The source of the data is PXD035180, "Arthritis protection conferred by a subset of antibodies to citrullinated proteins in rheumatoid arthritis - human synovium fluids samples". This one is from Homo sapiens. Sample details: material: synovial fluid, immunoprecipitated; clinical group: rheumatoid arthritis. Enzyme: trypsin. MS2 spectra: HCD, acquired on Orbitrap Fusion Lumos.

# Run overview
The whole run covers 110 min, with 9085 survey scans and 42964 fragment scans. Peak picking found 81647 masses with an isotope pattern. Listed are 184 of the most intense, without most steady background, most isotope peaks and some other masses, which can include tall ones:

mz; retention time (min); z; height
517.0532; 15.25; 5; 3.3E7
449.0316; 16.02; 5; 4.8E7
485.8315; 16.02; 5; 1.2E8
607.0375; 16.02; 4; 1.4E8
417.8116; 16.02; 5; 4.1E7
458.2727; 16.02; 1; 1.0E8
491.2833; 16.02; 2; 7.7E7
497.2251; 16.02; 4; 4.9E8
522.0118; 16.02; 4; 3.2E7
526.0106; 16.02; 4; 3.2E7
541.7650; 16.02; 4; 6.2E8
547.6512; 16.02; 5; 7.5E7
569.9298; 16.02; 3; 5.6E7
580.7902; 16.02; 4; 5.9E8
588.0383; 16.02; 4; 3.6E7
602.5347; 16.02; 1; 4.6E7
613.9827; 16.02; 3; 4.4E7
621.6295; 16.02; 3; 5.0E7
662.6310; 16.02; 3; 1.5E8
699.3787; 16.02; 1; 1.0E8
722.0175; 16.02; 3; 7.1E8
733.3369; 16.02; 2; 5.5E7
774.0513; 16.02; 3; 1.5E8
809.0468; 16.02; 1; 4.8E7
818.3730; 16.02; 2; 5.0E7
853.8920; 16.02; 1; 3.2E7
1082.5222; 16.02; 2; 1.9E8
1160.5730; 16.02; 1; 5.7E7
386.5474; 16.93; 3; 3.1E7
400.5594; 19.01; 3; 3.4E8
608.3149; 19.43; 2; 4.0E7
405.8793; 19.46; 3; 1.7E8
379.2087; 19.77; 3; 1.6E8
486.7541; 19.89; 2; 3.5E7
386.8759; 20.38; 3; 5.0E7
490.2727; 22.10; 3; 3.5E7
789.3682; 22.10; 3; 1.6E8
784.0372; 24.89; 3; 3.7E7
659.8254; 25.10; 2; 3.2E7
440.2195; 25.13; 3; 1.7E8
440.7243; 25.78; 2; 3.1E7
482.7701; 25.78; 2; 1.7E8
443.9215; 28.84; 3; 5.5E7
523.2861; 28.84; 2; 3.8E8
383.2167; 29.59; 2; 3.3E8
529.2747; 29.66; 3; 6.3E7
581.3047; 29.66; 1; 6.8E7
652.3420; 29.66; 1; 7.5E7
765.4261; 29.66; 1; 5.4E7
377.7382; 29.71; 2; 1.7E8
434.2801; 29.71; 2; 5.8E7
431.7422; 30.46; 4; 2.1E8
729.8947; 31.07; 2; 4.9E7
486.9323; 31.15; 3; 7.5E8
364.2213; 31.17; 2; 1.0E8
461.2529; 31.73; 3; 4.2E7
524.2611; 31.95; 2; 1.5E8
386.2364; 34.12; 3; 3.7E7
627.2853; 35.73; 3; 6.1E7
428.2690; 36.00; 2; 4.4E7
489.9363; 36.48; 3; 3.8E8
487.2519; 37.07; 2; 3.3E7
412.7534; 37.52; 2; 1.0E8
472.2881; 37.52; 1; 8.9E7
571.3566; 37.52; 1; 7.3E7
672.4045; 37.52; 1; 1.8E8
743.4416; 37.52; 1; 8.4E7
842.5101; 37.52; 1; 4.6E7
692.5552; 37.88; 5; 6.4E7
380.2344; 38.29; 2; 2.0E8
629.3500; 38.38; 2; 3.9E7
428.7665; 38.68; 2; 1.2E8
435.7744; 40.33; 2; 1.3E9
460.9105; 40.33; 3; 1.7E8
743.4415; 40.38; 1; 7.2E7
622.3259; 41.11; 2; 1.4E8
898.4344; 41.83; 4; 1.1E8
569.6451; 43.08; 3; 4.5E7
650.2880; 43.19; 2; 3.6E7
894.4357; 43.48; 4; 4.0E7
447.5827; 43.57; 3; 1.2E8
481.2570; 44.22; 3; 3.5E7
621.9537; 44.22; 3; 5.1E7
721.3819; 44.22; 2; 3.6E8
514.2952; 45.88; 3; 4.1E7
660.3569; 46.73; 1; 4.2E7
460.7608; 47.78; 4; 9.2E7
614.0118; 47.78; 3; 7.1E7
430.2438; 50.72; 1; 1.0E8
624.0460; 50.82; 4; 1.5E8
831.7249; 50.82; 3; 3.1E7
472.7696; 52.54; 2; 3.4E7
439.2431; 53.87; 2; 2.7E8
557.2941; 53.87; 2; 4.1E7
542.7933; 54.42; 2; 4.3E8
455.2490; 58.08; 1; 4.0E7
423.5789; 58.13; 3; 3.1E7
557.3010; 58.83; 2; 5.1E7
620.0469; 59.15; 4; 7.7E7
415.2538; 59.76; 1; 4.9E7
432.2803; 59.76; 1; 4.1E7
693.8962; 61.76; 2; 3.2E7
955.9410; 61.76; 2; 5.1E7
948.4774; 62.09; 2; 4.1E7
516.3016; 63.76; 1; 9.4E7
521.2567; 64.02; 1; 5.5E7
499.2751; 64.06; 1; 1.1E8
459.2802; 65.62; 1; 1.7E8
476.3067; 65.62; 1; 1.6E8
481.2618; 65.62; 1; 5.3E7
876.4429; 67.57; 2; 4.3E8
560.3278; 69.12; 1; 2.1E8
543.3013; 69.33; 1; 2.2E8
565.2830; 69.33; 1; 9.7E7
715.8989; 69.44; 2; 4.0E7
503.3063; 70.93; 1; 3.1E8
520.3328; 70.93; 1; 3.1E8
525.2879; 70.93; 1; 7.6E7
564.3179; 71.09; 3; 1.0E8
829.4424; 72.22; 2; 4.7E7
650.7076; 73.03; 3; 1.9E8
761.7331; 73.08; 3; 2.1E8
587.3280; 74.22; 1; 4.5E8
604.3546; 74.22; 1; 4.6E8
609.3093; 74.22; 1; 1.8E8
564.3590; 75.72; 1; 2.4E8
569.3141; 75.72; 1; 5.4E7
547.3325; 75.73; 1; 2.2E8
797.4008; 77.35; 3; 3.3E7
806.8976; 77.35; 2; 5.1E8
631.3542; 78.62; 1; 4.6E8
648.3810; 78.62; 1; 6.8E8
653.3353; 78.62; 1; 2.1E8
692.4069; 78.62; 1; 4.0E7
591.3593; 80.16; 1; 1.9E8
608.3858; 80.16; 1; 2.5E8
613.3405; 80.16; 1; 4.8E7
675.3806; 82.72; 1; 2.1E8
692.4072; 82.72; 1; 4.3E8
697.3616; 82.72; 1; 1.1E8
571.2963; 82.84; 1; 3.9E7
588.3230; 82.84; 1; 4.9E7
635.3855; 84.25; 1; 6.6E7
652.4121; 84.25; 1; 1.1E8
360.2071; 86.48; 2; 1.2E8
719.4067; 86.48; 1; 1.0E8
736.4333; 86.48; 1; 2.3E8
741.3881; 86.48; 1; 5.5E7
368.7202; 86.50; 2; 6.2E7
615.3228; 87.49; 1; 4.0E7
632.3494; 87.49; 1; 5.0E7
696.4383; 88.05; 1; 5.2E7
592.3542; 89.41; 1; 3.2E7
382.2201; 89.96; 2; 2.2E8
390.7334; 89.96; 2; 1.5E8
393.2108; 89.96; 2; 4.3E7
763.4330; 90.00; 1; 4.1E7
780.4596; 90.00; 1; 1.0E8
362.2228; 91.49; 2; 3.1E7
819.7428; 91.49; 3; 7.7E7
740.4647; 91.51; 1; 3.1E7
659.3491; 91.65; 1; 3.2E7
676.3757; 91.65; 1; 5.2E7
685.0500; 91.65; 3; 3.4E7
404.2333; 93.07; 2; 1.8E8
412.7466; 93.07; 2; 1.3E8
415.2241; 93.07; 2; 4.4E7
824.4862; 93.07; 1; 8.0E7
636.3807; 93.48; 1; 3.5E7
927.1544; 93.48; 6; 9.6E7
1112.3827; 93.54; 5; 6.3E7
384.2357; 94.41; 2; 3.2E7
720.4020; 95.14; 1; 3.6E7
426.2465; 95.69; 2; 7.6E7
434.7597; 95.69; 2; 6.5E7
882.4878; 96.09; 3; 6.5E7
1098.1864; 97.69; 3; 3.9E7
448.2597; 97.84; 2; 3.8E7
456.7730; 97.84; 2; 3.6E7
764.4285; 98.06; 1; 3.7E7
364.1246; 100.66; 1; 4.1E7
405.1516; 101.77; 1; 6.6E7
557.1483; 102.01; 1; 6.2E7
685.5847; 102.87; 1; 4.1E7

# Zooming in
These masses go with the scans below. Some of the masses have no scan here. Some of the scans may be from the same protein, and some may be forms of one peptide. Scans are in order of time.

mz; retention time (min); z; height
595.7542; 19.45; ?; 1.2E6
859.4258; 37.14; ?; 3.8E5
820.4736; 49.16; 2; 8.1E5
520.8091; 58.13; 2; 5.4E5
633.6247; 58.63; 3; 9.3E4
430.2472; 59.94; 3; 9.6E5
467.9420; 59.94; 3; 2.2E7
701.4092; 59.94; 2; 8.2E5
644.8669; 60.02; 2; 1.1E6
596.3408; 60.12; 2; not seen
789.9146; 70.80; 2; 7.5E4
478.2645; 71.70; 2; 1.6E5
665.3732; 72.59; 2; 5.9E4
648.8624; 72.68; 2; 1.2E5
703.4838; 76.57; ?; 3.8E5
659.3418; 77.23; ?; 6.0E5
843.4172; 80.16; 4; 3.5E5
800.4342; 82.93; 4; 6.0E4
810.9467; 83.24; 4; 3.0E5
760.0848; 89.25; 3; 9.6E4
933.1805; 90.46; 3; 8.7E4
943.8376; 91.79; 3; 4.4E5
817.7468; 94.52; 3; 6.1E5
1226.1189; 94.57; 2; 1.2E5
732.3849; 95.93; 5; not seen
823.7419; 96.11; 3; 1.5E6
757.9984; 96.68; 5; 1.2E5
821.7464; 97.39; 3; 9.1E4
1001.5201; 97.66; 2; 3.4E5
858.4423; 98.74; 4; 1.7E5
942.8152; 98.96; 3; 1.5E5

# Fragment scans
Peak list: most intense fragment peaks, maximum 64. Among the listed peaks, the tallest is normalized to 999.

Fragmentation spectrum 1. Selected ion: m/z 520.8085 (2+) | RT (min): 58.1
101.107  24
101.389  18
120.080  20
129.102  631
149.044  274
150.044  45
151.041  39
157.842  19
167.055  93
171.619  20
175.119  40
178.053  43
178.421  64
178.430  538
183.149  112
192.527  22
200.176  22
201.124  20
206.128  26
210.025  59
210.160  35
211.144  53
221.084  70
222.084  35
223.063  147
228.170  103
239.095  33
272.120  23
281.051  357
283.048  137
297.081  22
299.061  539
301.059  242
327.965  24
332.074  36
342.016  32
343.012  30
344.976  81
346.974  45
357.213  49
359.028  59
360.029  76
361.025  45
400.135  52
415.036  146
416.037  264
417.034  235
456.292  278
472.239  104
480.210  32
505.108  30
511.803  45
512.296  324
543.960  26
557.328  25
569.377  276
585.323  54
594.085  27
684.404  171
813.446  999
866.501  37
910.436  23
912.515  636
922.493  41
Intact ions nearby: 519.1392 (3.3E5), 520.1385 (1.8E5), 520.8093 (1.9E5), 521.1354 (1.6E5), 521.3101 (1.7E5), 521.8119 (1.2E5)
Leading candidate: KVEDIPLAR
Chance of being right: 0.99
From: Apolipoprotein B-100 (APOB, P04114)
Fragment ions: {"a1": 101.107, "y1": 175.119, "a2": 200.176, "b2-H2O": 210.160, "b2-NH3": 211.144, "b2": 228.170, "b3": 357.213, "y4": 456.292, "b4": 472.239, "parent-H2O^2+": 511.803, "parent-NH3^2+": 512.296, "a5": 557.328, "y5": 569.377, "b5": 585.323, "y6": 684.404, "y7": 813.446, "b8": 866.501, "y8": 912.515}

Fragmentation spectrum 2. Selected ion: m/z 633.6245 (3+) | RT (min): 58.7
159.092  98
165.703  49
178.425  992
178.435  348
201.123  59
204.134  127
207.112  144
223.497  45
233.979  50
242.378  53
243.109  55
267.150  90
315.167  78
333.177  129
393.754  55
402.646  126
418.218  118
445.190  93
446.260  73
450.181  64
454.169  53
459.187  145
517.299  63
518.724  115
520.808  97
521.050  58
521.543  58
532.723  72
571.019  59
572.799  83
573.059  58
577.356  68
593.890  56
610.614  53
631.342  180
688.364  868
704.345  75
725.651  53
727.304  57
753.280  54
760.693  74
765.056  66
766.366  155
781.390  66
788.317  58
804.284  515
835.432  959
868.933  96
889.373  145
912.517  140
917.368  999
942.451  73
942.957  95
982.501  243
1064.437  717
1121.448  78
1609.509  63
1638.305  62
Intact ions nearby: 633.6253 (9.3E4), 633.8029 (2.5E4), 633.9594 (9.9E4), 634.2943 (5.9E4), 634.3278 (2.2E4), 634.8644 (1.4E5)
Leading candidate: TEHGSEM(+31.99)LFFGNAIEGK
Chance of being right: 0.80
From: Apolipoprotein B-100 (APOB, P04114), if the peptide is right
Fragment ions: {"y2": 204.134, "internal-GNA": 243.109, "y3-H2O": 315.167, "y3": 333.177, "b7^2+": 402.646, "y8^2+": 418.218, "y4": 446.260, "b8-H2O^2+": 450.181, "b8^2+": 459.187, "y5": 517.299, "b9^2+": 532.723, "y6": 631.342, "y7": 688.364, "b13^2+": 727.304, "y14^2+": 766.366, "b7": 804.284, "y8": 835.432, "a8": 889.373, "b8": 917.368, "y9": 982.501, "b9": 1064.437}

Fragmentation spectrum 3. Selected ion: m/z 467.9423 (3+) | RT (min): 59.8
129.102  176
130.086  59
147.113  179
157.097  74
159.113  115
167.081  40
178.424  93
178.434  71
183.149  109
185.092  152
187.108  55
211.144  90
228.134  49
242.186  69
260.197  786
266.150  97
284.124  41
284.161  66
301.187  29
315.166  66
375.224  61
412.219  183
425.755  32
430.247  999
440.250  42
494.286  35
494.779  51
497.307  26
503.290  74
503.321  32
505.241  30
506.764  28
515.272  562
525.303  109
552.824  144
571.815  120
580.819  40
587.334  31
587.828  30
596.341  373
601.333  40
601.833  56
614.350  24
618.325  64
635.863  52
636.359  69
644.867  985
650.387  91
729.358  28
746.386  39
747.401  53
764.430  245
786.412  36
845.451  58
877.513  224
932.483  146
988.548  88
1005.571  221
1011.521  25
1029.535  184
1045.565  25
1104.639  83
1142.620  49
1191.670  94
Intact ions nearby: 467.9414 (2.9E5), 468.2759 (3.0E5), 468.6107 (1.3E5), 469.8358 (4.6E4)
Leading candidate: IPSVQINFKDLK
Chance of being right: 0.99
From: Apolipoprotein B-100 (APOB, P04114)
Fragment ions: {"y1-H2O": 129.102, "y1-NH3": 130.086, "y1": 147.113, "internal-PS-CO": 157.097, "internal-SV-CO": 159.113, "internal-PS-H2O": 167.081, "a2": 183.149, "internal-PS": 185.092, "internal-SV": 187.108, "b2": 211.144, "internal-VQ": 228.134, "y2-H2O": 242.186, "y2": 260.197, "internal-PSV-H2O": 266.150, "internal-PSV": 284.161, "internal-SVQ": 315.166, "y3": 375.224, "internal-PSVQ": 412.219, "y11^3+": 430.247, "y8-H2O^2+": 494.286, "y8-NH3^2+": 494.779, "a5": 497.307, "y8^2+": 503.290, "y4": 503.321, "internal-NFKD": 505.241, "b5": 525.303, "y9^2+": 552.824, "b10^2+": 571.815, "y10-H2O^2+": 587.334, "y10-NH3^2+": 587.828, "y10^2+": 596.341, "y11-H2O^2+": 635.863, "y11-NH3^2+": 636.359, "y11^2+": 644.867, "y5": 650.387, "y6-NH3": 747.401, "y6": 764.430, "y7": 877.513, "y8-NH3": 988.548, "y8": 1005.571, "y9": 1104.639, "b10": 1142.620, "y10": 1191.670}

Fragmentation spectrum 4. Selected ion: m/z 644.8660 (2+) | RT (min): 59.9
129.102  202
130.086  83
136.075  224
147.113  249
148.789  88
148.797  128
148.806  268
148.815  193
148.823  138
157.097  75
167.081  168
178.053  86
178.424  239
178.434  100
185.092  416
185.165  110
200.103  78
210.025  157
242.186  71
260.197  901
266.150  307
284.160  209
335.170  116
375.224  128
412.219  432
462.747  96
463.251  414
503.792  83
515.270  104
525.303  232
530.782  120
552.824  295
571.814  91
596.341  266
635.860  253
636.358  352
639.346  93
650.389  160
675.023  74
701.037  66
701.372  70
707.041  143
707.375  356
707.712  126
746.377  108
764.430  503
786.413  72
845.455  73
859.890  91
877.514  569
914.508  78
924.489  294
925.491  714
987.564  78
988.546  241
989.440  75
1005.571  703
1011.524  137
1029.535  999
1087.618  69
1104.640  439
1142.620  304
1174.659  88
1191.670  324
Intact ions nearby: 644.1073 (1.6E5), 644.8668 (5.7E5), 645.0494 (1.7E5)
Relative to scan 3, the neutral mass is about 113.09 Da lighter. Recurring here: that scan's y5, y6, y7, y8, y9, y9^2+, y10 and y10^2+. Moved by the same mass, divided by the ion's charge: that scan's b5 to 412.219 (b4 here), b10 to 1029.535 (b9 here), b10^2+ to 515.270 (b9^2+ here).
Leading candidate: PSVQINFKDLK
Chance of being right: 0.99
From: Apolipoprotein B-100 (APOB, P04114)
Fragment ions: {"y1-H2O": 129.102, "y1-NH3": 130.086, "y1": 147.113, "a2": 157.097, "b2-H2O": 167.081, "b2": 185.092, "y2-H2O": 242.186, "y2": 260.197, "b3-H2O": 266.150, "b3": 284.160, "y3": 375.224, "b4": 412.219, "b9^2+": 515.270, "b5": 525.303, "y9^2+": 552.824, "b10^2+": 571.814, "y10^2+": 596.341, "parent-H2O^2+": 635.860, "parent-NH3^2+": 636.358, "b6": 639.346, "y5": 650.389, "y6": 764.430, "b7": 786.413, "y7": 877.514, "b8": 914.508, "y8-H2O": 987.564, "y8-NH3": 988.546, "y8": 1005.571, "b9-H2O": 1011.524, "b9": 1029.535, "y9-NH3": 1087.618, "y9": 1104.640, "b10": 1142.620, "y10": 1191.670}

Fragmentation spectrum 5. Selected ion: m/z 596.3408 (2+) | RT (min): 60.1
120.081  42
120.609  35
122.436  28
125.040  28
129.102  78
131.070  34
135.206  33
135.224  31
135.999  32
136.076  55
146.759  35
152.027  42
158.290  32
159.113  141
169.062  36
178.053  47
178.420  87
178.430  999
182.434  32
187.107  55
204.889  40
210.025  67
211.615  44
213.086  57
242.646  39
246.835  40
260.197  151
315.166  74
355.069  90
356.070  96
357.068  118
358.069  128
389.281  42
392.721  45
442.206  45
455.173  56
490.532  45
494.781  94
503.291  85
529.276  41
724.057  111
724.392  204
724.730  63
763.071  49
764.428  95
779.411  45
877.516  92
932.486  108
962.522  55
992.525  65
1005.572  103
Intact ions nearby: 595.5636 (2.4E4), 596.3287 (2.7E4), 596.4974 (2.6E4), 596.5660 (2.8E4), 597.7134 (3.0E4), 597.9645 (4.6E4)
Relative to scan 4, the neutral mass is about 97.05 Da lighter. The peaks in common include scan 4's y2, y6, y7 and y8. Moved by the same mass: that scan's b3 to 187.107 (b2 here), b4 to 315.166 (b3 here), b9 to 932.486 (b8 here).
Leading candidate: SVQINFKDLK
Chance of being right: 0.60
From: Apolipoprotein B-100 (APOB, P04114), if the peptide is right
Fragment ions: {"F immonium": 120.081, "y1-H2O": 129.102, "a2": 159.113, "b2": 187.107, "y2": 260.197, "b3": 315.166, "y8-NH3^2+": 494.781, "y8^2+": 503.291, "y6": 764.428, "y7": 877.516, "b8": 932.486, "y8": 1005.572}

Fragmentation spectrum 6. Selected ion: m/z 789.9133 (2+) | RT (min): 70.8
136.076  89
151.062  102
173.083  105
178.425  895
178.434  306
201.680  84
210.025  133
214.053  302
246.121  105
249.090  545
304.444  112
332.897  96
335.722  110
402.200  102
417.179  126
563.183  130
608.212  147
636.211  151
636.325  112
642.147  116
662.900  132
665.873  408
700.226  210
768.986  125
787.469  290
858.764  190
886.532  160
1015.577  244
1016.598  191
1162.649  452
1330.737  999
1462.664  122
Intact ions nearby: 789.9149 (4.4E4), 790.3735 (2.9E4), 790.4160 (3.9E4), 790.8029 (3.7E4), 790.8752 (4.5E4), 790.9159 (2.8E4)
Leading candidate: TM(+15.99)PAFEVSLQALQK
Chance of being right: 0.90
From: Apolipoprotein B-100 (APOB, P04114)
Fragment ions: {"b2": 249.090, "b4": 417.179, "y12^2+": 665.873, "y7": 787.469, "y8": 886.532, "y9": 1015.577, "y10": 1162.649, "y12": 1330.737}

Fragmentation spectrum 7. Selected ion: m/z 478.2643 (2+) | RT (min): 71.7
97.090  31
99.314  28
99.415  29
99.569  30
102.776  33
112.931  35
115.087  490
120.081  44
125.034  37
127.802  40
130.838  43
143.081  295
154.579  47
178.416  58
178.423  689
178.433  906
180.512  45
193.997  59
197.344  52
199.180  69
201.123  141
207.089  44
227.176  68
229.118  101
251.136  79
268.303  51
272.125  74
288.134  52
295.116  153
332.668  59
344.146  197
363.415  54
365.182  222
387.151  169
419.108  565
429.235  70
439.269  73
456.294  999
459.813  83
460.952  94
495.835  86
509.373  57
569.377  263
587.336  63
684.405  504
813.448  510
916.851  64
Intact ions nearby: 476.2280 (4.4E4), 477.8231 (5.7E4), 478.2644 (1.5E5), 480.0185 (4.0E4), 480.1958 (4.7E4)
Relative to scan 1, this peptide measures about 85.09 Da lighter. The peaks in common include that scan's y4, y5, y6 and y7. Shifted by that mass: that scan's b2 to 143.081 (b1 here), b3 to 272.125 (b2 here), b4 to 387.151 (b3 here).
Leading candidate: (+43.01)-VEDIPLAR
Chance of being right: 0.85
From: Apolipoprotein B-100 (APOB, P04114)
Fragment ions: {"a1": 115.087, "b1": 143.081, "internal-DI-CO": 201.123, "internal-DI": 229.118, "b2": 272.125, "b3": 387.151, "y4-NH3": 439.269, "y4": 456.294, "y5": 569.377, "y6": 684.405, "y7": 813.448}

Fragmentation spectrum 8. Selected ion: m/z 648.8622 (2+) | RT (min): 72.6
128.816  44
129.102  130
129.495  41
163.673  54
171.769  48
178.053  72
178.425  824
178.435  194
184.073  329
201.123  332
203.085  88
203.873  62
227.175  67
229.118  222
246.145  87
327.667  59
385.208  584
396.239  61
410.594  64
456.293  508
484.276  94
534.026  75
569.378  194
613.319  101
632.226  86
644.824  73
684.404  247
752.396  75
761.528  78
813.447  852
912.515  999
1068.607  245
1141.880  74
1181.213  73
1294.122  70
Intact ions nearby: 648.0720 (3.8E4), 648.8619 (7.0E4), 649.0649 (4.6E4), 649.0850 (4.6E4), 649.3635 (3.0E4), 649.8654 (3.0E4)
Compared with scan 1, the neutral mass is about 256.11 Da heavier. Recurring here: that scan's y4, y5, y6, y7 and y8. Moved by the same mass: scan 1's b2 to 484.276 (b4 here), b3 to 613.319 (b5 here).
Leading candidate: DLK(+27.99)VEDIPLAR
Chance of being right: 0.90
From: Apolipoprotein B-100 (APOB, P04114)
Fragment ions: {"a2": 201.123, "b2": 229.118, "b3": 385.208, "y4": 456.293, "b4": 484.276, "y5": 569.378, "b5": 613.319, "y6": 684.404, "y7": 813.447, "y8": 912.515, "y9": 1068.607}

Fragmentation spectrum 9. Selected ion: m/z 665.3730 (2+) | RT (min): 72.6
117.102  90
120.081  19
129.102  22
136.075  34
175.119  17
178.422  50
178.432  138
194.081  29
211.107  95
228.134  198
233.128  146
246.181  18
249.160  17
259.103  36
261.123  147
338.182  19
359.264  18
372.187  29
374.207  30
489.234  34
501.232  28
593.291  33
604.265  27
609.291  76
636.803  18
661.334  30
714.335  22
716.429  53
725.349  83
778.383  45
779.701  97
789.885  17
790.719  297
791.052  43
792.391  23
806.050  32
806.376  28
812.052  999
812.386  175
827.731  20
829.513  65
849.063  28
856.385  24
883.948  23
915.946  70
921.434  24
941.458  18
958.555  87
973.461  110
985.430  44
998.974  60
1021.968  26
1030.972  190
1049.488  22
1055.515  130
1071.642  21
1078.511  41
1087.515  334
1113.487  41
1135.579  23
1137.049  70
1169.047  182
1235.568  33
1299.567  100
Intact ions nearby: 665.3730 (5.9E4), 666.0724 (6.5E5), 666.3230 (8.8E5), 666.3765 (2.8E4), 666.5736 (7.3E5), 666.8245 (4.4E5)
Leading candidate: (+43.01)-NTLELSNGVIVK
Chance of being right: 0.40
From: Apolipoprotein B-100 (APOB, P04114), if the peptide is right
Fragment ions: {"y1-H2O": 129.102, "y2": 246.181, "b2": 259.103, "y3": 359.264, "b3": 372.187, "b4": 501.232, "y7": 716.429, "y8": 829.513, "y9": 958.555, "y10": 1071.642}

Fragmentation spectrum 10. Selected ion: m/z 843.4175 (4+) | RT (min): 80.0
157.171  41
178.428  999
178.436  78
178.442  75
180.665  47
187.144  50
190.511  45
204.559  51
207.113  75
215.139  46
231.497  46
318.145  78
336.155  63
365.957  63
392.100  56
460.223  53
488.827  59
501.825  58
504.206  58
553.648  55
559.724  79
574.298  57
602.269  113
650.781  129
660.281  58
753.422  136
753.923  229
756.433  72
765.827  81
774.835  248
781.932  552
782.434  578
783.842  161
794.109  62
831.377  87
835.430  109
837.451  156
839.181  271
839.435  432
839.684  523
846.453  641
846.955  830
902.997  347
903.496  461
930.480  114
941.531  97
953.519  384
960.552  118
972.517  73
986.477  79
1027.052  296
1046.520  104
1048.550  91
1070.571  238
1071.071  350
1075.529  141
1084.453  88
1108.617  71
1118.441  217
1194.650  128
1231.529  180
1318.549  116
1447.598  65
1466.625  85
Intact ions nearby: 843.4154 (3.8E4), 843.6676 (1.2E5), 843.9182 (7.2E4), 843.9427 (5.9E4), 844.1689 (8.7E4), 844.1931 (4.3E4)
Leading candidate: FSDEGTHESQISFTIEGPLTSFGLSNKINSK
Chance of being right: 0.90
From: Apolipoprotein B-100 (APOB, P04114)
Fragment ions: {"a2": 207.113, "internal-SFT-H2O": 318.145, "internal-SFT": 336.155, "b10^2+": 559.724, "b12-H2O^2+": 650.781, "y14^2+": 753.422, "y14^2+ iso1": 753.923, "b14-H2O^2+": 774.835, "y15^2+": 781.932, "y15^2+ iso1": 782.434, "b14^2+": 783.842, "b15-H2O^2+": 831.377, "y16-H2O^2+": 837.451, "y16^2+": 846.453, "y16^2+ iso1": 846.955, "y17^2+": 902.997, "y17^2+ iso1": 903.496, "y18^2+": 953.519, "y9": 960.552, "y19^2+": 1027.052, "y20^2+": 1070.571, "y20^2+ iso1": 1071.071, "b30^3+": 1075.529, "b10": 1118.441, "y11": 1194.650, "b11": 1231.529, "b12": 1318.549}

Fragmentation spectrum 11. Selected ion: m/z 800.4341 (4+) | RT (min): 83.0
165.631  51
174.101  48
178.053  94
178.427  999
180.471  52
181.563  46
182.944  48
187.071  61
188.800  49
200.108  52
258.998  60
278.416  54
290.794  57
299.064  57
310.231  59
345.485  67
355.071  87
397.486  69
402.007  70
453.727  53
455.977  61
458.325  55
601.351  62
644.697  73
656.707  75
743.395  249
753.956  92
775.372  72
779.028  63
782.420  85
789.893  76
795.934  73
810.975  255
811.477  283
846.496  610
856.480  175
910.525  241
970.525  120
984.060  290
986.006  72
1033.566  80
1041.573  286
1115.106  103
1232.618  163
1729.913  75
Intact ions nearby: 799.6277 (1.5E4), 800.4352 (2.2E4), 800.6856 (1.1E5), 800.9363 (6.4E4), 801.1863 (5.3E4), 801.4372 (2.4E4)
Leading candidate: GESKLEVLNFDFQANAQLSNPKINPLALK
Chance of being right: 0.90
From: Apolipoprotein B-100 (APOB, P04114)
Fragment ions: {"b2": 187.071, "b7": 743.395, "y14^2+": 753.956, "b14^2+": 789.893, "parent-H2O^4+": 795.934, "y15^2+": 810.975, "y15^2+ iso1": 811.477, "y16^2+": 846.496, "b8": 856.480, "y17^2+": 910.525, "b9": 970.525, "y18^2+": 984.060, "y19^2+": 1041.573, "y20^2+": 1115.106, "b11": 1232.618}

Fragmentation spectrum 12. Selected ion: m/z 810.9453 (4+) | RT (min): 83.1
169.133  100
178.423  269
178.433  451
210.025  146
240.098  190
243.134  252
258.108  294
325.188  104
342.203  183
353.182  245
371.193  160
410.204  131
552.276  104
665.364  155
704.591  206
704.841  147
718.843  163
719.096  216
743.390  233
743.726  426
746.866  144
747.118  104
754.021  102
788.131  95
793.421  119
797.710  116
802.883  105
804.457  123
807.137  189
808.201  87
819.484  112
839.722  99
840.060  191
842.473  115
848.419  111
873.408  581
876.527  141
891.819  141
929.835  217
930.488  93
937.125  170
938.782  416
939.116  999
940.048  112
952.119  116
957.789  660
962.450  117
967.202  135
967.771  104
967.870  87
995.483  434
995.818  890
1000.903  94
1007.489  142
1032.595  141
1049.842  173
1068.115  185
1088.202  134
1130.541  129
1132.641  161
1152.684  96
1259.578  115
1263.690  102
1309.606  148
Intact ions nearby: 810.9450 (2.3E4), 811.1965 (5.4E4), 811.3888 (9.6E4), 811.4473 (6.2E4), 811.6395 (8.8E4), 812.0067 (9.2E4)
Leading candidate: LEVLNFDFQANAQLSNPKINPLALKESVK
Chance of being right: 0.90
From: Apolipoprotein B-100 (APOB, P04114)
Fragment ions: {"b2": 243.134, "b3": 342.203, "y15^2+": 819.484, "y17^2+": 940.048, "y26^3+": 967.202, "y19^2+": 1032.595, "y20^2+": 1068.115}

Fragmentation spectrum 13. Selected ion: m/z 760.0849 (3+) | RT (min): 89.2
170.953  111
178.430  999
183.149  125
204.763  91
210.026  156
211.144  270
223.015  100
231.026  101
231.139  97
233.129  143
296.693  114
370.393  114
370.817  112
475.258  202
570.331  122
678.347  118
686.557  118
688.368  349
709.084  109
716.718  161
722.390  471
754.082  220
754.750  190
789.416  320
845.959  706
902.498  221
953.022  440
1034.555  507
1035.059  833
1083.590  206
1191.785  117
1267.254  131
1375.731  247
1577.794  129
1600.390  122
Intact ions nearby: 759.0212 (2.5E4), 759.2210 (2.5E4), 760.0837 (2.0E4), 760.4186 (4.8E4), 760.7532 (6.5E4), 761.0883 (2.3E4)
Leading candidate: LPYTIITTPPLKDFSLW(+15.99)EK
Chance of being right: 0.35
From: Apolipoprotein B-100 (APOB, P04114), if the peptide is right
Fragment ions: {"a2": 183.149, "b2": 211.144, "b4": 475.258, "b5-H2O": 570.331, "y5": 678.347, "y11^2+": 688.368, "y18^3+": 722.390, "parent-H2O^3+": 754.082, "y13^2+": 789.416, "y14^2+": 845.959, "y15^2+": 902.498, "y16^2+": 953.022, "y17^2+": 1034.555, "y17^2+ iso1": 1035.059, "y11": 1375.731}

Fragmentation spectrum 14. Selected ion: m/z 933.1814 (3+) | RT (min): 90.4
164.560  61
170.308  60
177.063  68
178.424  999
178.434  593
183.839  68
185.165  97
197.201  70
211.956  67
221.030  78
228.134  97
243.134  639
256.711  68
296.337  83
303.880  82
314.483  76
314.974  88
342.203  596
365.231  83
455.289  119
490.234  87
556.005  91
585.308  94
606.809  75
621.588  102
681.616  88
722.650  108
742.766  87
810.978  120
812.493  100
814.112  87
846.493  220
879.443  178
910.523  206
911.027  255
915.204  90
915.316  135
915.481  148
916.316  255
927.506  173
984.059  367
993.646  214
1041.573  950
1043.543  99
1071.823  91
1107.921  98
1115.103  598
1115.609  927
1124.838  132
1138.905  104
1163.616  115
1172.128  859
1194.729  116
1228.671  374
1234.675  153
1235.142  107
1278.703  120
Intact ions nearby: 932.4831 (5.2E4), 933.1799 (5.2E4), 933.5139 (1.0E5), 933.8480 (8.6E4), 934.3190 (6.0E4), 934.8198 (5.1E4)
Relative to scan 11, this peptide measures about 401.18 Da lighter. Recurring here: that scan's y15^2+, y16^2+, y17^2+, y18^2+, y19^2+ and y20^2+. Shifted by that mass: scan 11's b7 to 342.203 (b3 here), b8 to 455.289 (b4 here).
Leading candidate: LEVLNFDFQANAQLSNPKINPLALK
Chance of being right: 0.90
From: Apolipoprotein B-100 (APOB, P04114)
Fragment ions: {"internal-LN": 228.134, "b2": 243.134, "b3": 342.203, "b4": 455.289, "internal-LNFD": 490.234, "y15^2+": 810.978, "y16^2+": 846.493, "y17^2+": 910.523, "y17^2+ iso1": 911.027, "parent-NH3^3+": 927.506, "y18^2+": 984.059, "y9": 993.646, "y19^2+": 1041.573, "y20^2+": 1115.103, "y20^2+ iso1": 1115.609, "y21-NH3^2+": 1163.616, "y21^2+": 1172.128, "y11": 1194.729, "y22^2+": 1228.671}

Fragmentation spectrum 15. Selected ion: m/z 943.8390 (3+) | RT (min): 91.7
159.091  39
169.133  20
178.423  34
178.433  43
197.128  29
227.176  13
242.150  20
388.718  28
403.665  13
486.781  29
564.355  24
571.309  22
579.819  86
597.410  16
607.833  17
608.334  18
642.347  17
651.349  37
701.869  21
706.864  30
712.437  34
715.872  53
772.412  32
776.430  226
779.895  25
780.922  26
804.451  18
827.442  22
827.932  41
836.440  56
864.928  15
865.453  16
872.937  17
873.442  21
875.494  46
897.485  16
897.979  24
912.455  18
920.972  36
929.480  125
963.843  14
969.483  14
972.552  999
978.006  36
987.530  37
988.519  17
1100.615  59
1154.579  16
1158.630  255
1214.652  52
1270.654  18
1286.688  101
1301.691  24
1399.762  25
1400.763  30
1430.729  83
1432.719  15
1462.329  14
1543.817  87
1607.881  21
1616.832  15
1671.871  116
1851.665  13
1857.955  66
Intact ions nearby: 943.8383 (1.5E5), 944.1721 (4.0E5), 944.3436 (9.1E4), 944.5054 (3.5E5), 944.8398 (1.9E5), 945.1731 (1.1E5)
Leading candidate: IIRTIDQM(+15.99)LNSELQWPVPDIYLR
Chance of being right: 0.99
From: Apolipoprotein B-100 (APOB, P04114)
Fragment ions: {"W immonium": 159.091, "internal-PV-CO": 169.133, "internal-PV": 197.128, "b2": 227.176, "internal-LQ": 242.150, "y6^2+": 388.718, "y8^2+": 486.781, "y4": 564.355, "y9-NH3^2+": 571.309, "y9^2+": 579.819, "b5": 597.410, "b10^2+": 607.833, "b10^2+ iso1": 608.334, "b11-H2O^2+": 642.347, "b11^2+": 651.349, "b12-H2O^2+": 706.864, "b6": 712.437, "b12^2+": 715.872, "b13^2+": 772.412, "y6": 776.430, "b14-H2O^2+": 827.442, "b14-NH3^2+": 827.932, "b14^2+": 836.440, "y14^2+": 865.453, "y7": 875.494, "b15-NH3^2+": 920.972, "b15^2+": 929.480, "y8": 972.552, "b16^2+": 978.006, "b8": 987.530, "b9": 1100.615, "y9": 1158.630, "b10": 1214.652, "y10": 1286.688, "b11": 1301.691, "y11": 1399.762, "y11 iso1": 1400.763, "b12": 1430.729, "b13": 1543.817, "b14-CH4SO": 1607.881, "b14": 1671.871, "b15": 1857.955}

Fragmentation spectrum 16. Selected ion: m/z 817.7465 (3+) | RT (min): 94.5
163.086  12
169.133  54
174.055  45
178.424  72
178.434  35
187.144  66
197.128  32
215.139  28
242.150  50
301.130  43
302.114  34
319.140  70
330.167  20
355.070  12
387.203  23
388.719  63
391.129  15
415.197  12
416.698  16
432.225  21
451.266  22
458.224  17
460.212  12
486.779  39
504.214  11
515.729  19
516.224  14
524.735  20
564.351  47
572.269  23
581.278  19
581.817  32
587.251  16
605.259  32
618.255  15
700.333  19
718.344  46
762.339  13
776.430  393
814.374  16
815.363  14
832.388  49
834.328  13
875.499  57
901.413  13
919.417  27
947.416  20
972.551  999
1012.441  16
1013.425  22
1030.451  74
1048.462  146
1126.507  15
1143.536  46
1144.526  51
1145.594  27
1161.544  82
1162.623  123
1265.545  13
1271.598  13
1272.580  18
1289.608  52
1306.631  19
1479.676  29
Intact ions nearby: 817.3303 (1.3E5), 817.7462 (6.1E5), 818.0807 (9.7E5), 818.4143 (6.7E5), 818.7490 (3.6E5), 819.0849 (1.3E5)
Relative to scan 15, this peptide measures about 378.28 Da lighter. The peaks in common include that scan's y4, y6, y6^2+, y7, y8 and y8^2+. Shifted by that mass: that scan's b15 to 1479.676 (b12 here).
Leading candidate: TIDQM(+15.99)LNSELQW(+3.99)PVPDIYLR
Chance of being right: 0.90
From: Apolipoprotein B-100 (APOB, P04114)
Fragment ions: {"a2": 187.144, "b2-H2O": 197.128, "b2": 215.139, "internal-LQ": 242.150, "internal-QW(+3.99)": 319.140, "b3": 330.167, "internal-W(+3.99)PV": 387.203, "y6^2+": 388.719, "internal-DQM(+15.99)": 391.129, "internal-LQW(+3.99)": 432.225, "y3": 451.266, "b4": 458.224, "y8^2+": 486.779, "internal-IDQM(+15.99)": 504.214, "y4": 564.351, "y9^2+": 581.817, "b5-H2O": 587.251, "b5": 605.259, "b6-H2O": 700.333, "b6": 718.344, "y6": 776.430, "b7-H2O": 814.374, "b7-NH3": 815.363, "b7": 832.388, "y7": 875.499, "b8-H2O": 901.413, "b8": 919.417, "y8": 972.551, "b9-H2O": 1030.451, "b9": 1048.462, "b10-H2O": 1143.536, "b10-NH3": 1144.526, "y9-NH3": 1145.594, "b10": 1161.544, "y9": 1162.623, "b11-H2O": 1271.598, "b11-NH3": 1272.580, "b11": 1289.608, "b12": 1479.676}

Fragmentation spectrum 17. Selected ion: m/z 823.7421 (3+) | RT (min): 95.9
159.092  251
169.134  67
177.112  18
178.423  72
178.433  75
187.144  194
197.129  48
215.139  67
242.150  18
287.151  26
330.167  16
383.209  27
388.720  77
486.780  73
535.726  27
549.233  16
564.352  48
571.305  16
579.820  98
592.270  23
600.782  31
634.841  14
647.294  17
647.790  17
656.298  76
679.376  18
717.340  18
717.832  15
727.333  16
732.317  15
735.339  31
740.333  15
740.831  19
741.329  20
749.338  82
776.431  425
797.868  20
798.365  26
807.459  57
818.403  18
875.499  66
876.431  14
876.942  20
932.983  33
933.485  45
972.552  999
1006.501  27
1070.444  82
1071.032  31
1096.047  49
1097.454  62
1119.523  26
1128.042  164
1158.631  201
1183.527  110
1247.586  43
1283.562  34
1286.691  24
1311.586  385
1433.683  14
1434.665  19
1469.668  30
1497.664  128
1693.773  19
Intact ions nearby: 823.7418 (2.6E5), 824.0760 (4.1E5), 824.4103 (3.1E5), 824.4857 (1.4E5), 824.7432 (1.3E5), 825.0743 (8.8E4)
Against scan 16, this peptide measures about 17.99 Da heavier. The peaks in common include that scan's b2, b3, y4, y6, y6^2+, y7, y8 and y8^2+. Shifted by that mass: that scan's b12 to 1497.664.
Leading candidate: TIDQM(+15.99)LNSELQWPVPDIYLR + a sodium ion in place of a proton (+21.982 Da) (site open)
Chance of being right: 0.90
From: Apolipoprotein B-100 (APOB, P04114)
Fragment ions: {"W immonium": 159.092, "a2": 187.144, "b2-H2O": 197.129, "b2": 215.139, "internal-LQ": 242.150, "b3": 330.167, "internal-WPV": 383.209, "y6^2+": 388.720, "y8^2+": 486.780, "y4": 564.352, "y9-NH3^2+": 571.305, "y9^2+": 579.820, "y10-H2O^2+": 634.841, "y5": 679.376, "y6": 776.431, "y7": 875.499, "y15^2+": 932.983, "y15^2+ iso1": 933.485, "y8": 972.552, "y16^2+": 1006.501, "b9": 1070.444, "y18-CH4SO^2+": 1096.047, "y18-NH3^2+": 1119.523, "y18^2+": 1128.042, "y9": 1158.631, "b10": 1183.527, "b11-CH4SO": 1247.586, "y10": 1286.691, "b11": 1311.586, "a12": 1469.668, "b12": 1497.664}

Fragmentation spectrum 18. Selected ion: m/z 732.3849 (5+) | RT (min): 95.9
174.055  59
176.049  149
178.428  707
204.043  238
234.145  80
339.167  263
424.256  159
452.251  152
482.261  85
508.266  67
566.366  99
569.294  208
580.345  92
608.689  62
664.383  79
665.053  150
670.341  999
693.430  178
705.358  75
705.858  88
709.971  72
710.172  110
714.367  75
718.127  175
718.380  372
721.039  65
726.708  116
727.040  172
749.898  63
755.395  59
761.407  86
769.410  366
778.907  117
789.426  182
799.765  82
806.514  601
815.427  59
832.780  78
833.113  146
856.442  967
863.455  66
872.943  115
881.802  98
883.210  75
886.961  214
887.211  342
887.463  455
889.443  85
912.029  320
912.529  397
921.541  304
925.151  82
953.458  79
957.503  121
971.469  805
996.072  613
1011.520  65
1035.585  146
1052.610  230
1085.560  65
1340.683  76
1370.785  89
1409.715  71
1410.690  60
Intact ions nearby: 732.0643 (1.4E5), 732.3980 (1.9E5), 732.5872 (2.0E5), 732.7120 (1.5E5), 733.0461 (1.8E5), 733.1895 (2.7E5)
Leading candidate: IPSRFSTPEFTILNTFHIPSFTIDFVEM(+15.99)KVK
Chance of being right: 0.60
From: Apolipoprotein B-100 (APOB, P04114), if the peptide is right
Fragment ions: {"b9^2+": 508.266, "y19^3+": 761.407, "y13^2+": 778.907, "b7": 789.426, "y21^3+": 832.780, "y21^3+ iso1": 833.113, "y22^3+": 881.802, "y8": 1011.520}

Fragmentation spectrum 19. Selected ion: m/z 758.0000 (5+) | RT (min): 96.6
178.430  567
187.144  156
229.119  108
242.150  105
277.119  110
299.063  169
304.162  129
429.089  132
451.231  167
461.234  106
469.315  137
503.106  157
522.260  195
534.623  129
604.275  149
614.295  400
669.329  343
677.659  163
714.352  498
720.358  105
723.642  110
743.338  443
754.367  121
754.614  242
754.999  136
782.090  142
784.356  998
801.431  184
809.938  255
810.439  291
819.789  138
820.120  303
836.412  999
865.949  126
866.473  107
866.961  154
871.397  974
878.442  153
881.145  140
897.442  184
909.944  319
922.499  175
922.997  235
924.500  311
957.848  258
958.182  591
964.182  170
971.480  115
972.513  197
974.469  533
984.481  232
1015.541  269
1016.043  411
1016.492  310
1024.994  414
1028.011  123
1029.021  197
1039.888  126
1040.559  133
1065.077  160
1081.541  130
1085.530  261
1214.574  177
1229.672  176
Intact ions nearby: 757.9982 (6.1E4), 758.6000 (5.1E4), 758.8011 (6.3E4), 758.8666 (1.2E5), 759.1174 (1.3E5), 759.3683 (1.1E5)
Leading candidate: NIKIPSRFSTPEFTILNTFHIPSFTIDFVEM(+15.99)K
Chance of being right: 0.90
From: Apolipoprotein B-100 (APOB, P04114)
Fragment ions: {"y2-NH3": 277.119, "b4": 469.315, "y4": 522.260, "y5": 669.329, "y6-CH4SO": 720.358, "b20^3+": 782.090, "y6": 784.356, "b14^2+": 809.938, "b14^2+ iso1": 810.439, "b21^3+": 819.789, "b21^3+ iso1": 820.120, "b15^2+": 866.473, "b23^3+": 881.145, "y7": 897.442, "y16^2+": 971.480, "y17^2+": 1028.011, "b27^3+": 1039.888, "y10-H2O": 1214.574}
Another precursor seems to contribute: YDKNQDVHSINLPFFETLQEYFER/4 at m/z 758.87, with y2 304.162, y3 451.231, y4 614.295, y5 743.338, y6 871.397, y7 984.481, y8 1085.530

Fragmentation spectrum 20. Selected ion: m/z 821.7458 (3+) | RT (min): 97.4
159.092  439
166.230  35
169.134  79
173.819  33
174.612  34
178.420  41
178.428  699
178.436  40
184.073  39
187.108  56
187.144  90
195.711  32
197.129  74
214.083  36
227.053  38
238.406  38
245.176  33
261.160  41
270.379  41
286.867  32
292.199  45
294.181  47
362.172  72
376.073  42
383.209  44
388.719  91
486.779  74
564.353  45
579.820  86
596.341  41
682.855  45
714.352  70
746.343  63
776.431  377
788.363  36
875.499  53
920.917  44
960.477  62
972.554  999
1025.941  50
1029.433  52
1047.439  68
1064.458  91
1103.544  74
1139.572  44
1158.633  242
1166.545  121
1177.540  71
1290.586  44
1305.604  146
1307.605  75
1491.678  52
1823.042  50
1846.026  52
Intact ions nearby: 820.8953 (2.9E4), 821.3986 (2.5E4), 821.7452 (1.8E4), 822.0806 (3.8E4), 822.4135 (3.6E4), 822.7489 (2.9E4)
Leading candidate: TIDQM(+31.99)LNSELQWPVPDIYLR
Chance of being right: 0.35
From: Apolipoprotein B-100 (APOB, P04114), if the peptide is right
Fragment ions: {"W immonium": 159.092, "a2": 187.144, "b2-H2O": 197.129, "internal-PVP": 294.181, "internal-WPV": 383.209, "y6^2+": 388.719, "y8^2+": 486.779, "y4": 564.353, "y9^2+": 579.820, "y6": 776.431, "y7": 875.499, "y8": 972.554, "b9-NH3": 1047.439, "b9": 1064.458, "y9": 1158.633, "b10": 1177.540, "b11": 1305.604, "b12": 1491.678}

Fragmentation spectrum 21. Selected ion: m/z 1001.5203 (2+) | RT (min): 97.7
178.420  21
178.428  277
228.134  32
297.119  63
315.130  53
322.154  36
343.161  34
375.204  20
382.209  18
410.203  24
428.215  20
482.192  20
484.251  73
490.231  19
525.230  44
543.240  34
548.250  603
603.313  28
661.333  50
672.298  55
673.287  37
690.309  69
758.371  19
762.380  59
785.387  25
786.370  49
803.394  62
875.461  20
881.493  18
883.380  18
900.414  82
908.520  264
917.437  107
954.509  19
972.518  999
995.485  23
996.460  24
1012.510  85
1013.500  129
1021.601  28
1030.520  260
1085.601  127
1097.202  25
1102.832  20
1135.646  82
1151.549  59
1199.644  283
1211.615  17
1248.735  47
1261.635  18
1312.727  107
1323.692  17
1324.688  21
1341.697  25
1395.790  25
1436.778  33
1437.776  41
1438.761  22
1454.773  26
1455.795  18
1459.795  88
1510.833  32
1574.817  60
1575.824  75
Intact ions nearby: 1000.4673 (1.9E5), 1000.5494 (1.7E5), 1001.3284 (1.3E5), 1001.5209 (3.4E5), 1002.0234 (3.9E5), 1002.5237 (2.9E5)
Leading candidate: EANLDFLNIPLTIPEM(+15.99)R
Chance of being right: 0.99
From: Apolipoprotein B-100 (APOB, P04114)
Fragment ions: {"internal-NL": 228.134, "b3-H2O": 297.119, "b3": 315.130, "y2": 322.154, "internal-NLD": 343.161, "internal-FLN": 375.204, "b4-H2O": 410.203, "b4": 428.215, "y4-CH4SO": 484.251, "internal-NLDF": 490.231, "b5-H2O": 525.230, "b5": 543.240, "y4": 548.250, "y5": 661.333, "b6-H2O": 672.298, "b6-NH3": 673.287, "b6": 690.309, "y6": 762.380, "b7-H2O": 785.387, "b7-NH3": 786.370, "b7": 803.394, "y7": 875.461, "b8-NH3": 900.414, "y8-CH4SO": 908.520, "b8": 917.437, "y8-H2O": 954.509, "y8": 972.518, "b9-H2O": 1012.510, "b9-NH3": 1013.500, "y9-CH4SO": 1021.601, "b9": 1030.520, "y9": 1085.601, "y10-CH4SO": 1135.646, "y10": 1199.644, "y11-CH4SO": 1248.735, "y11": 1312.727, "b12-H2O": 1323.692, "b12-NH3": 1324.688, "b12": 1341.697, "y12-CH4SO": 1395.790, "b13-H2O": 1436.778, "b13-H2O iso1": 1437.776, "y12": 1459.795, "y13-CH4SO": 1510.833, "y13": 1574.817, "y13 iso1": 1575.824}

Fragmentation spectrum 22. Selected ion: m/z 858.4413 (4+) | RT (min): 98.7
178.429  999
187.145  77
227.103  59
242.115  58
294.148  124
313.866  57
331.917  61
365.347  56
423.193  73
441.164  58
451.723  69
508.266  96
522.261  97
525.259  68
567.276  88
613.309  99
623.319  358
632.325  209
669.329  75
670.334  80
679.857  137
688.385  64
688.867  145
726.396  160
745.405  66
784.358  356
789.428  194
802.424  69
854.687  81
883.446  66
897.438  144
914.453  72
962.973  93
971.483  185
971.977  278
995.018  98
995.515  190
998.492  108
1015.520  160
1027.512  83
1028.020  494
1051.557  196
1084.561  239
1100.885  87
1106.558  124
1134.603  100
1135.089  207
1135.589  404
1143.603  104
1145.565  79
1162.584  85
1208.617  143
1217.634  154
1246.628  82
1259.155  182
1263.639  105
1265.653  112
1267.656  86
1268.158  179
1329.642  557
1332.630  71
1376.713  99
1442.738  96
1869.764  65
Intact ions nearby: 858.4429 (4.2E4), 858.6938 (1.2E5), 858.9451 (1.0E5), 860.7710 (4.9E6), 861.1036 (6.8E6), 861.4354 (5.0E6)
Against scan 19, the neutral mass is about 355.23 Da lighter. Shared peaks include that scan's y4, y5, y6, y7, y16^2+ and y17^2+. Shifted by that mass, divided by the ion's charge: that scan's b14^2+ to 632.325 (b11^2+ here), b15^2+ to 688.867 (b12^2+ here).
Leading candidate: IPSRFSTPEFTILNTFHIPSFTIDFVEM(+15.99)K
Chance of being right: 0.99
From: Apolipoprotein B-100 (APOB, P04114)
Fragment ions: {"internal-PE": 227.103, "y2": 294.148, "y3": 423.193, "b9^2+": 508.266, "y4": 522.261, "b11-H2O^2+": 623.319, "b11^2+": 632.325, "y5": 669.329, "b12-H2O^2+": 679.857, "b6": 688.385, "b12^2+": 688.867, "b13^2+": 745.405, "y6": 784.358, "b7": 789.428, "b14^2+": 802.424, "y7": 897.438, "y15^2+": 914.453, "y16-NH3^2+": 962.973, "y16^2+": 971.483, "y16^2+ iso1": 971.977, "b17^2+": 995.018, "b17^2+ iso1": 995.515, "y8": 998.492, "b9": 1015.520, "y17^2+": 1028.020, "b18^2+": 1051.557, "y18^2+": 1084.561, "y28^3+": 1106.558, "b20-H2O^2+": 1134.603, "y19^2+": 1135.089, "y19^2+ iso1": 1135.589, "b20^2+": 1143.603, "y9": 1145.565, "b10": 1162.584, "y20^2+": 1208.617, "b11-NH3": 1246.628, "b22-NH3^2+": 1259.155, "b11": 1263.639, "y11-CH4SO": 1265.653, "b22^2+": 1267.656, "b22^2+ iso1": 1268.158, "y11": 1329.642, "b12": 1376.713, "y12": 1442.738}

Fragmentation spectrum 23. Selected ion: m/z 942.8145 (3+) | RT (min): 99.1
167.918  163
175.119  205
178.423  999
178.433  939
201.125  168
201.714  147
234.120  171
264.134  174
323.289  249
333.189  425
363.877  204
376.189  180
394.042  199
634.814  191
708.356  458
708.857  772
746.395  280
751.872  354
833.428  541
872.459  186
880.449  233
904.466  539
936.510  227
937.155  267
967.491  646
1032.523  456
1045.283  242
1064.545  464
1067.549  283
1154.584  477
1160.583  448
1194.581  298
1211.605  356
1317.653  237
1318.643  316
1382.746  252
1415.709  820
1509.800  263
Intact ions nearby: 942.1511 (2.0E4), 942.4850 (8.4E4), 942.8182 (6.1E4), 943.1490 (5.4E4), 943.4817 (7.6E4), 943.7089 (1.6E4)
Leading candidate: IDFLNNYALFLSPSAQQASWQVSAR
Chance of being right: 0.99
From: Apolipoprotein B-100 (APOB, P04114)
Fragment ions: {"y1": 175.119, "a2": 201.125, "y3": 333.189, "b3": 376.189, "y13^2+": 708.356, "y13^2+ iso1": 708.857, "y6": 746.395, "y14^2+": 751.872, "y7": 833.428, "y8": 904.466, "y9": 1032.523, "b9": 1064.545, "y10": 1160.583, "b10-NH3": 1194.581, "b10": 1211.605, "y12": 1318.643, "y13": 1415.709}

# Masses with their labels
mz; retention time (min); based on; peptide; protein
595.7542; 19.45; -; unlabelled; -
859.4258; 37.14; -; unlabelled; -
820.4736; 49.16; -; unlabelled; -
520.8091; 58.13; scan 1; KVEDIPLAR; APOB
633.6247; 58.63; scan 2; TEHGSEM(+31.99)LFFGNAIEGK (uncertain); APOB, if the peptide is right
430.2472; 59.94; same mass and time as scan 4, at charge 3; PSVQINFKDLK; APOB
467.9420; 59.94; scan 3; IPSVQINFKDLK; APOB
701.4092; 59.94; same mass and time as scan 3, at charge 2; IPSVQINFKDLK; APOB
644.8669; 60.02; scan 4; PSVQINFKDLK; APOB
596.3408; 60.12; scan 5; SVQINFKDLK (uncertain); APOB, if the peptide is right
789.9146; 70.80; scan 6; TM(+15.99)PAFEVSLQALQK; APOB
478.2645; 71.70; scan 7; (+43.01)-VEDIPLAR; APOB
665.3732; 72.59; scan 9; (+43.01)-NTLELSNGVIVK (only a guess); APOB, if the peptide is right
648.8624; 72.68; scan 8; DLK(+27.99)VEDIPLAR; APOB
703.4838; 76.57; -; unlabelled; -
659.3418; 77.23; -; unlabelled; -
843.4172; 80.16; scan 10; FSDEGTHESQISFTIEGPLTSFGLSNKINSK; APOB
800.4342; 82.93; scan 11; GESKLEVLNFDFQANAQLSNPKINPLALK; APOB
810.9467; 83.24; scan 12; LEVLNFDFQANAQLSNPKINPLALKESVK; APOB
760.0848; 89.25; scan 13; LPYTIITTPPLKDFSLW(+15.99)EK (only a guess); APOB, if the peptide is right
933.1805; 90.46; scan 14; LEVLNFDFQANAQLSNPKINPLALK; APOB
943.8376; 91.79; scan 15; IIRTIDQM(+15.99)LNSELQWPVPDIYLR; APOB
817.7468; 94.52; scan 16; TIDQM(+15.99)LNSELQW(+3.99)PVPDIYLR; APOB
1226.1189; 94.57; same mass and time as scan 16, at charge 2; TIDQM(+15.99)LNSELQW(+3.99)PVPDIYLR; APOB
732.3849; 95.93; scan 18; IPSRFSTPEFTILNTFHIPSFTIDFVEM(+15.99)KVK (uncertain); APOB, if the peptide is right
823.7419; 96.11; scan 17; TIDQM(+15.99)LNSELQWPVPDIYLR plus a sodium ion in place of a proton (+21.982 Da), site not determined; APOB
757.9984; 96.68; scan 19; NIKIPSRFSTPEFTILNTFHIPSFTIDFVEM(+15.99)K; APOB
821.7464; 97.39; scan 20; TIDQM(+31.99)LNSELQWPVPDIYLR (only a guess); APOB, if the peptide is right
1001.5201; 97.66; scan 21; EANLDFLNIPLTIPEM(+15.99)R; APOB
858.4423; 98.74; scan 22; IPSRFSTPEFTILNTFHIPSFTIDFVEM(+15.99)K; APOB
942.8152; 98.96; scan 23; IDFLNNYALFLSPSAQQASWQVSAR; APOB

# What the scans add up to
- Scans 1, 3, 4, 6, 7, 8, 10, 11, 12, 14, 15, 16, 17, 19, 21, 22 and 23: 16 peptides of Apolipoprotein B-100 (APOB, P04114). These scans cover residues 2596-2609, 2626-2669, 2672-2705, 2797-2829, 2936-2966, 3068-3092 and 3120-3136 of its 4563 residues. Scans 2, 5, 9, 13, 18 and 20 may belong here too.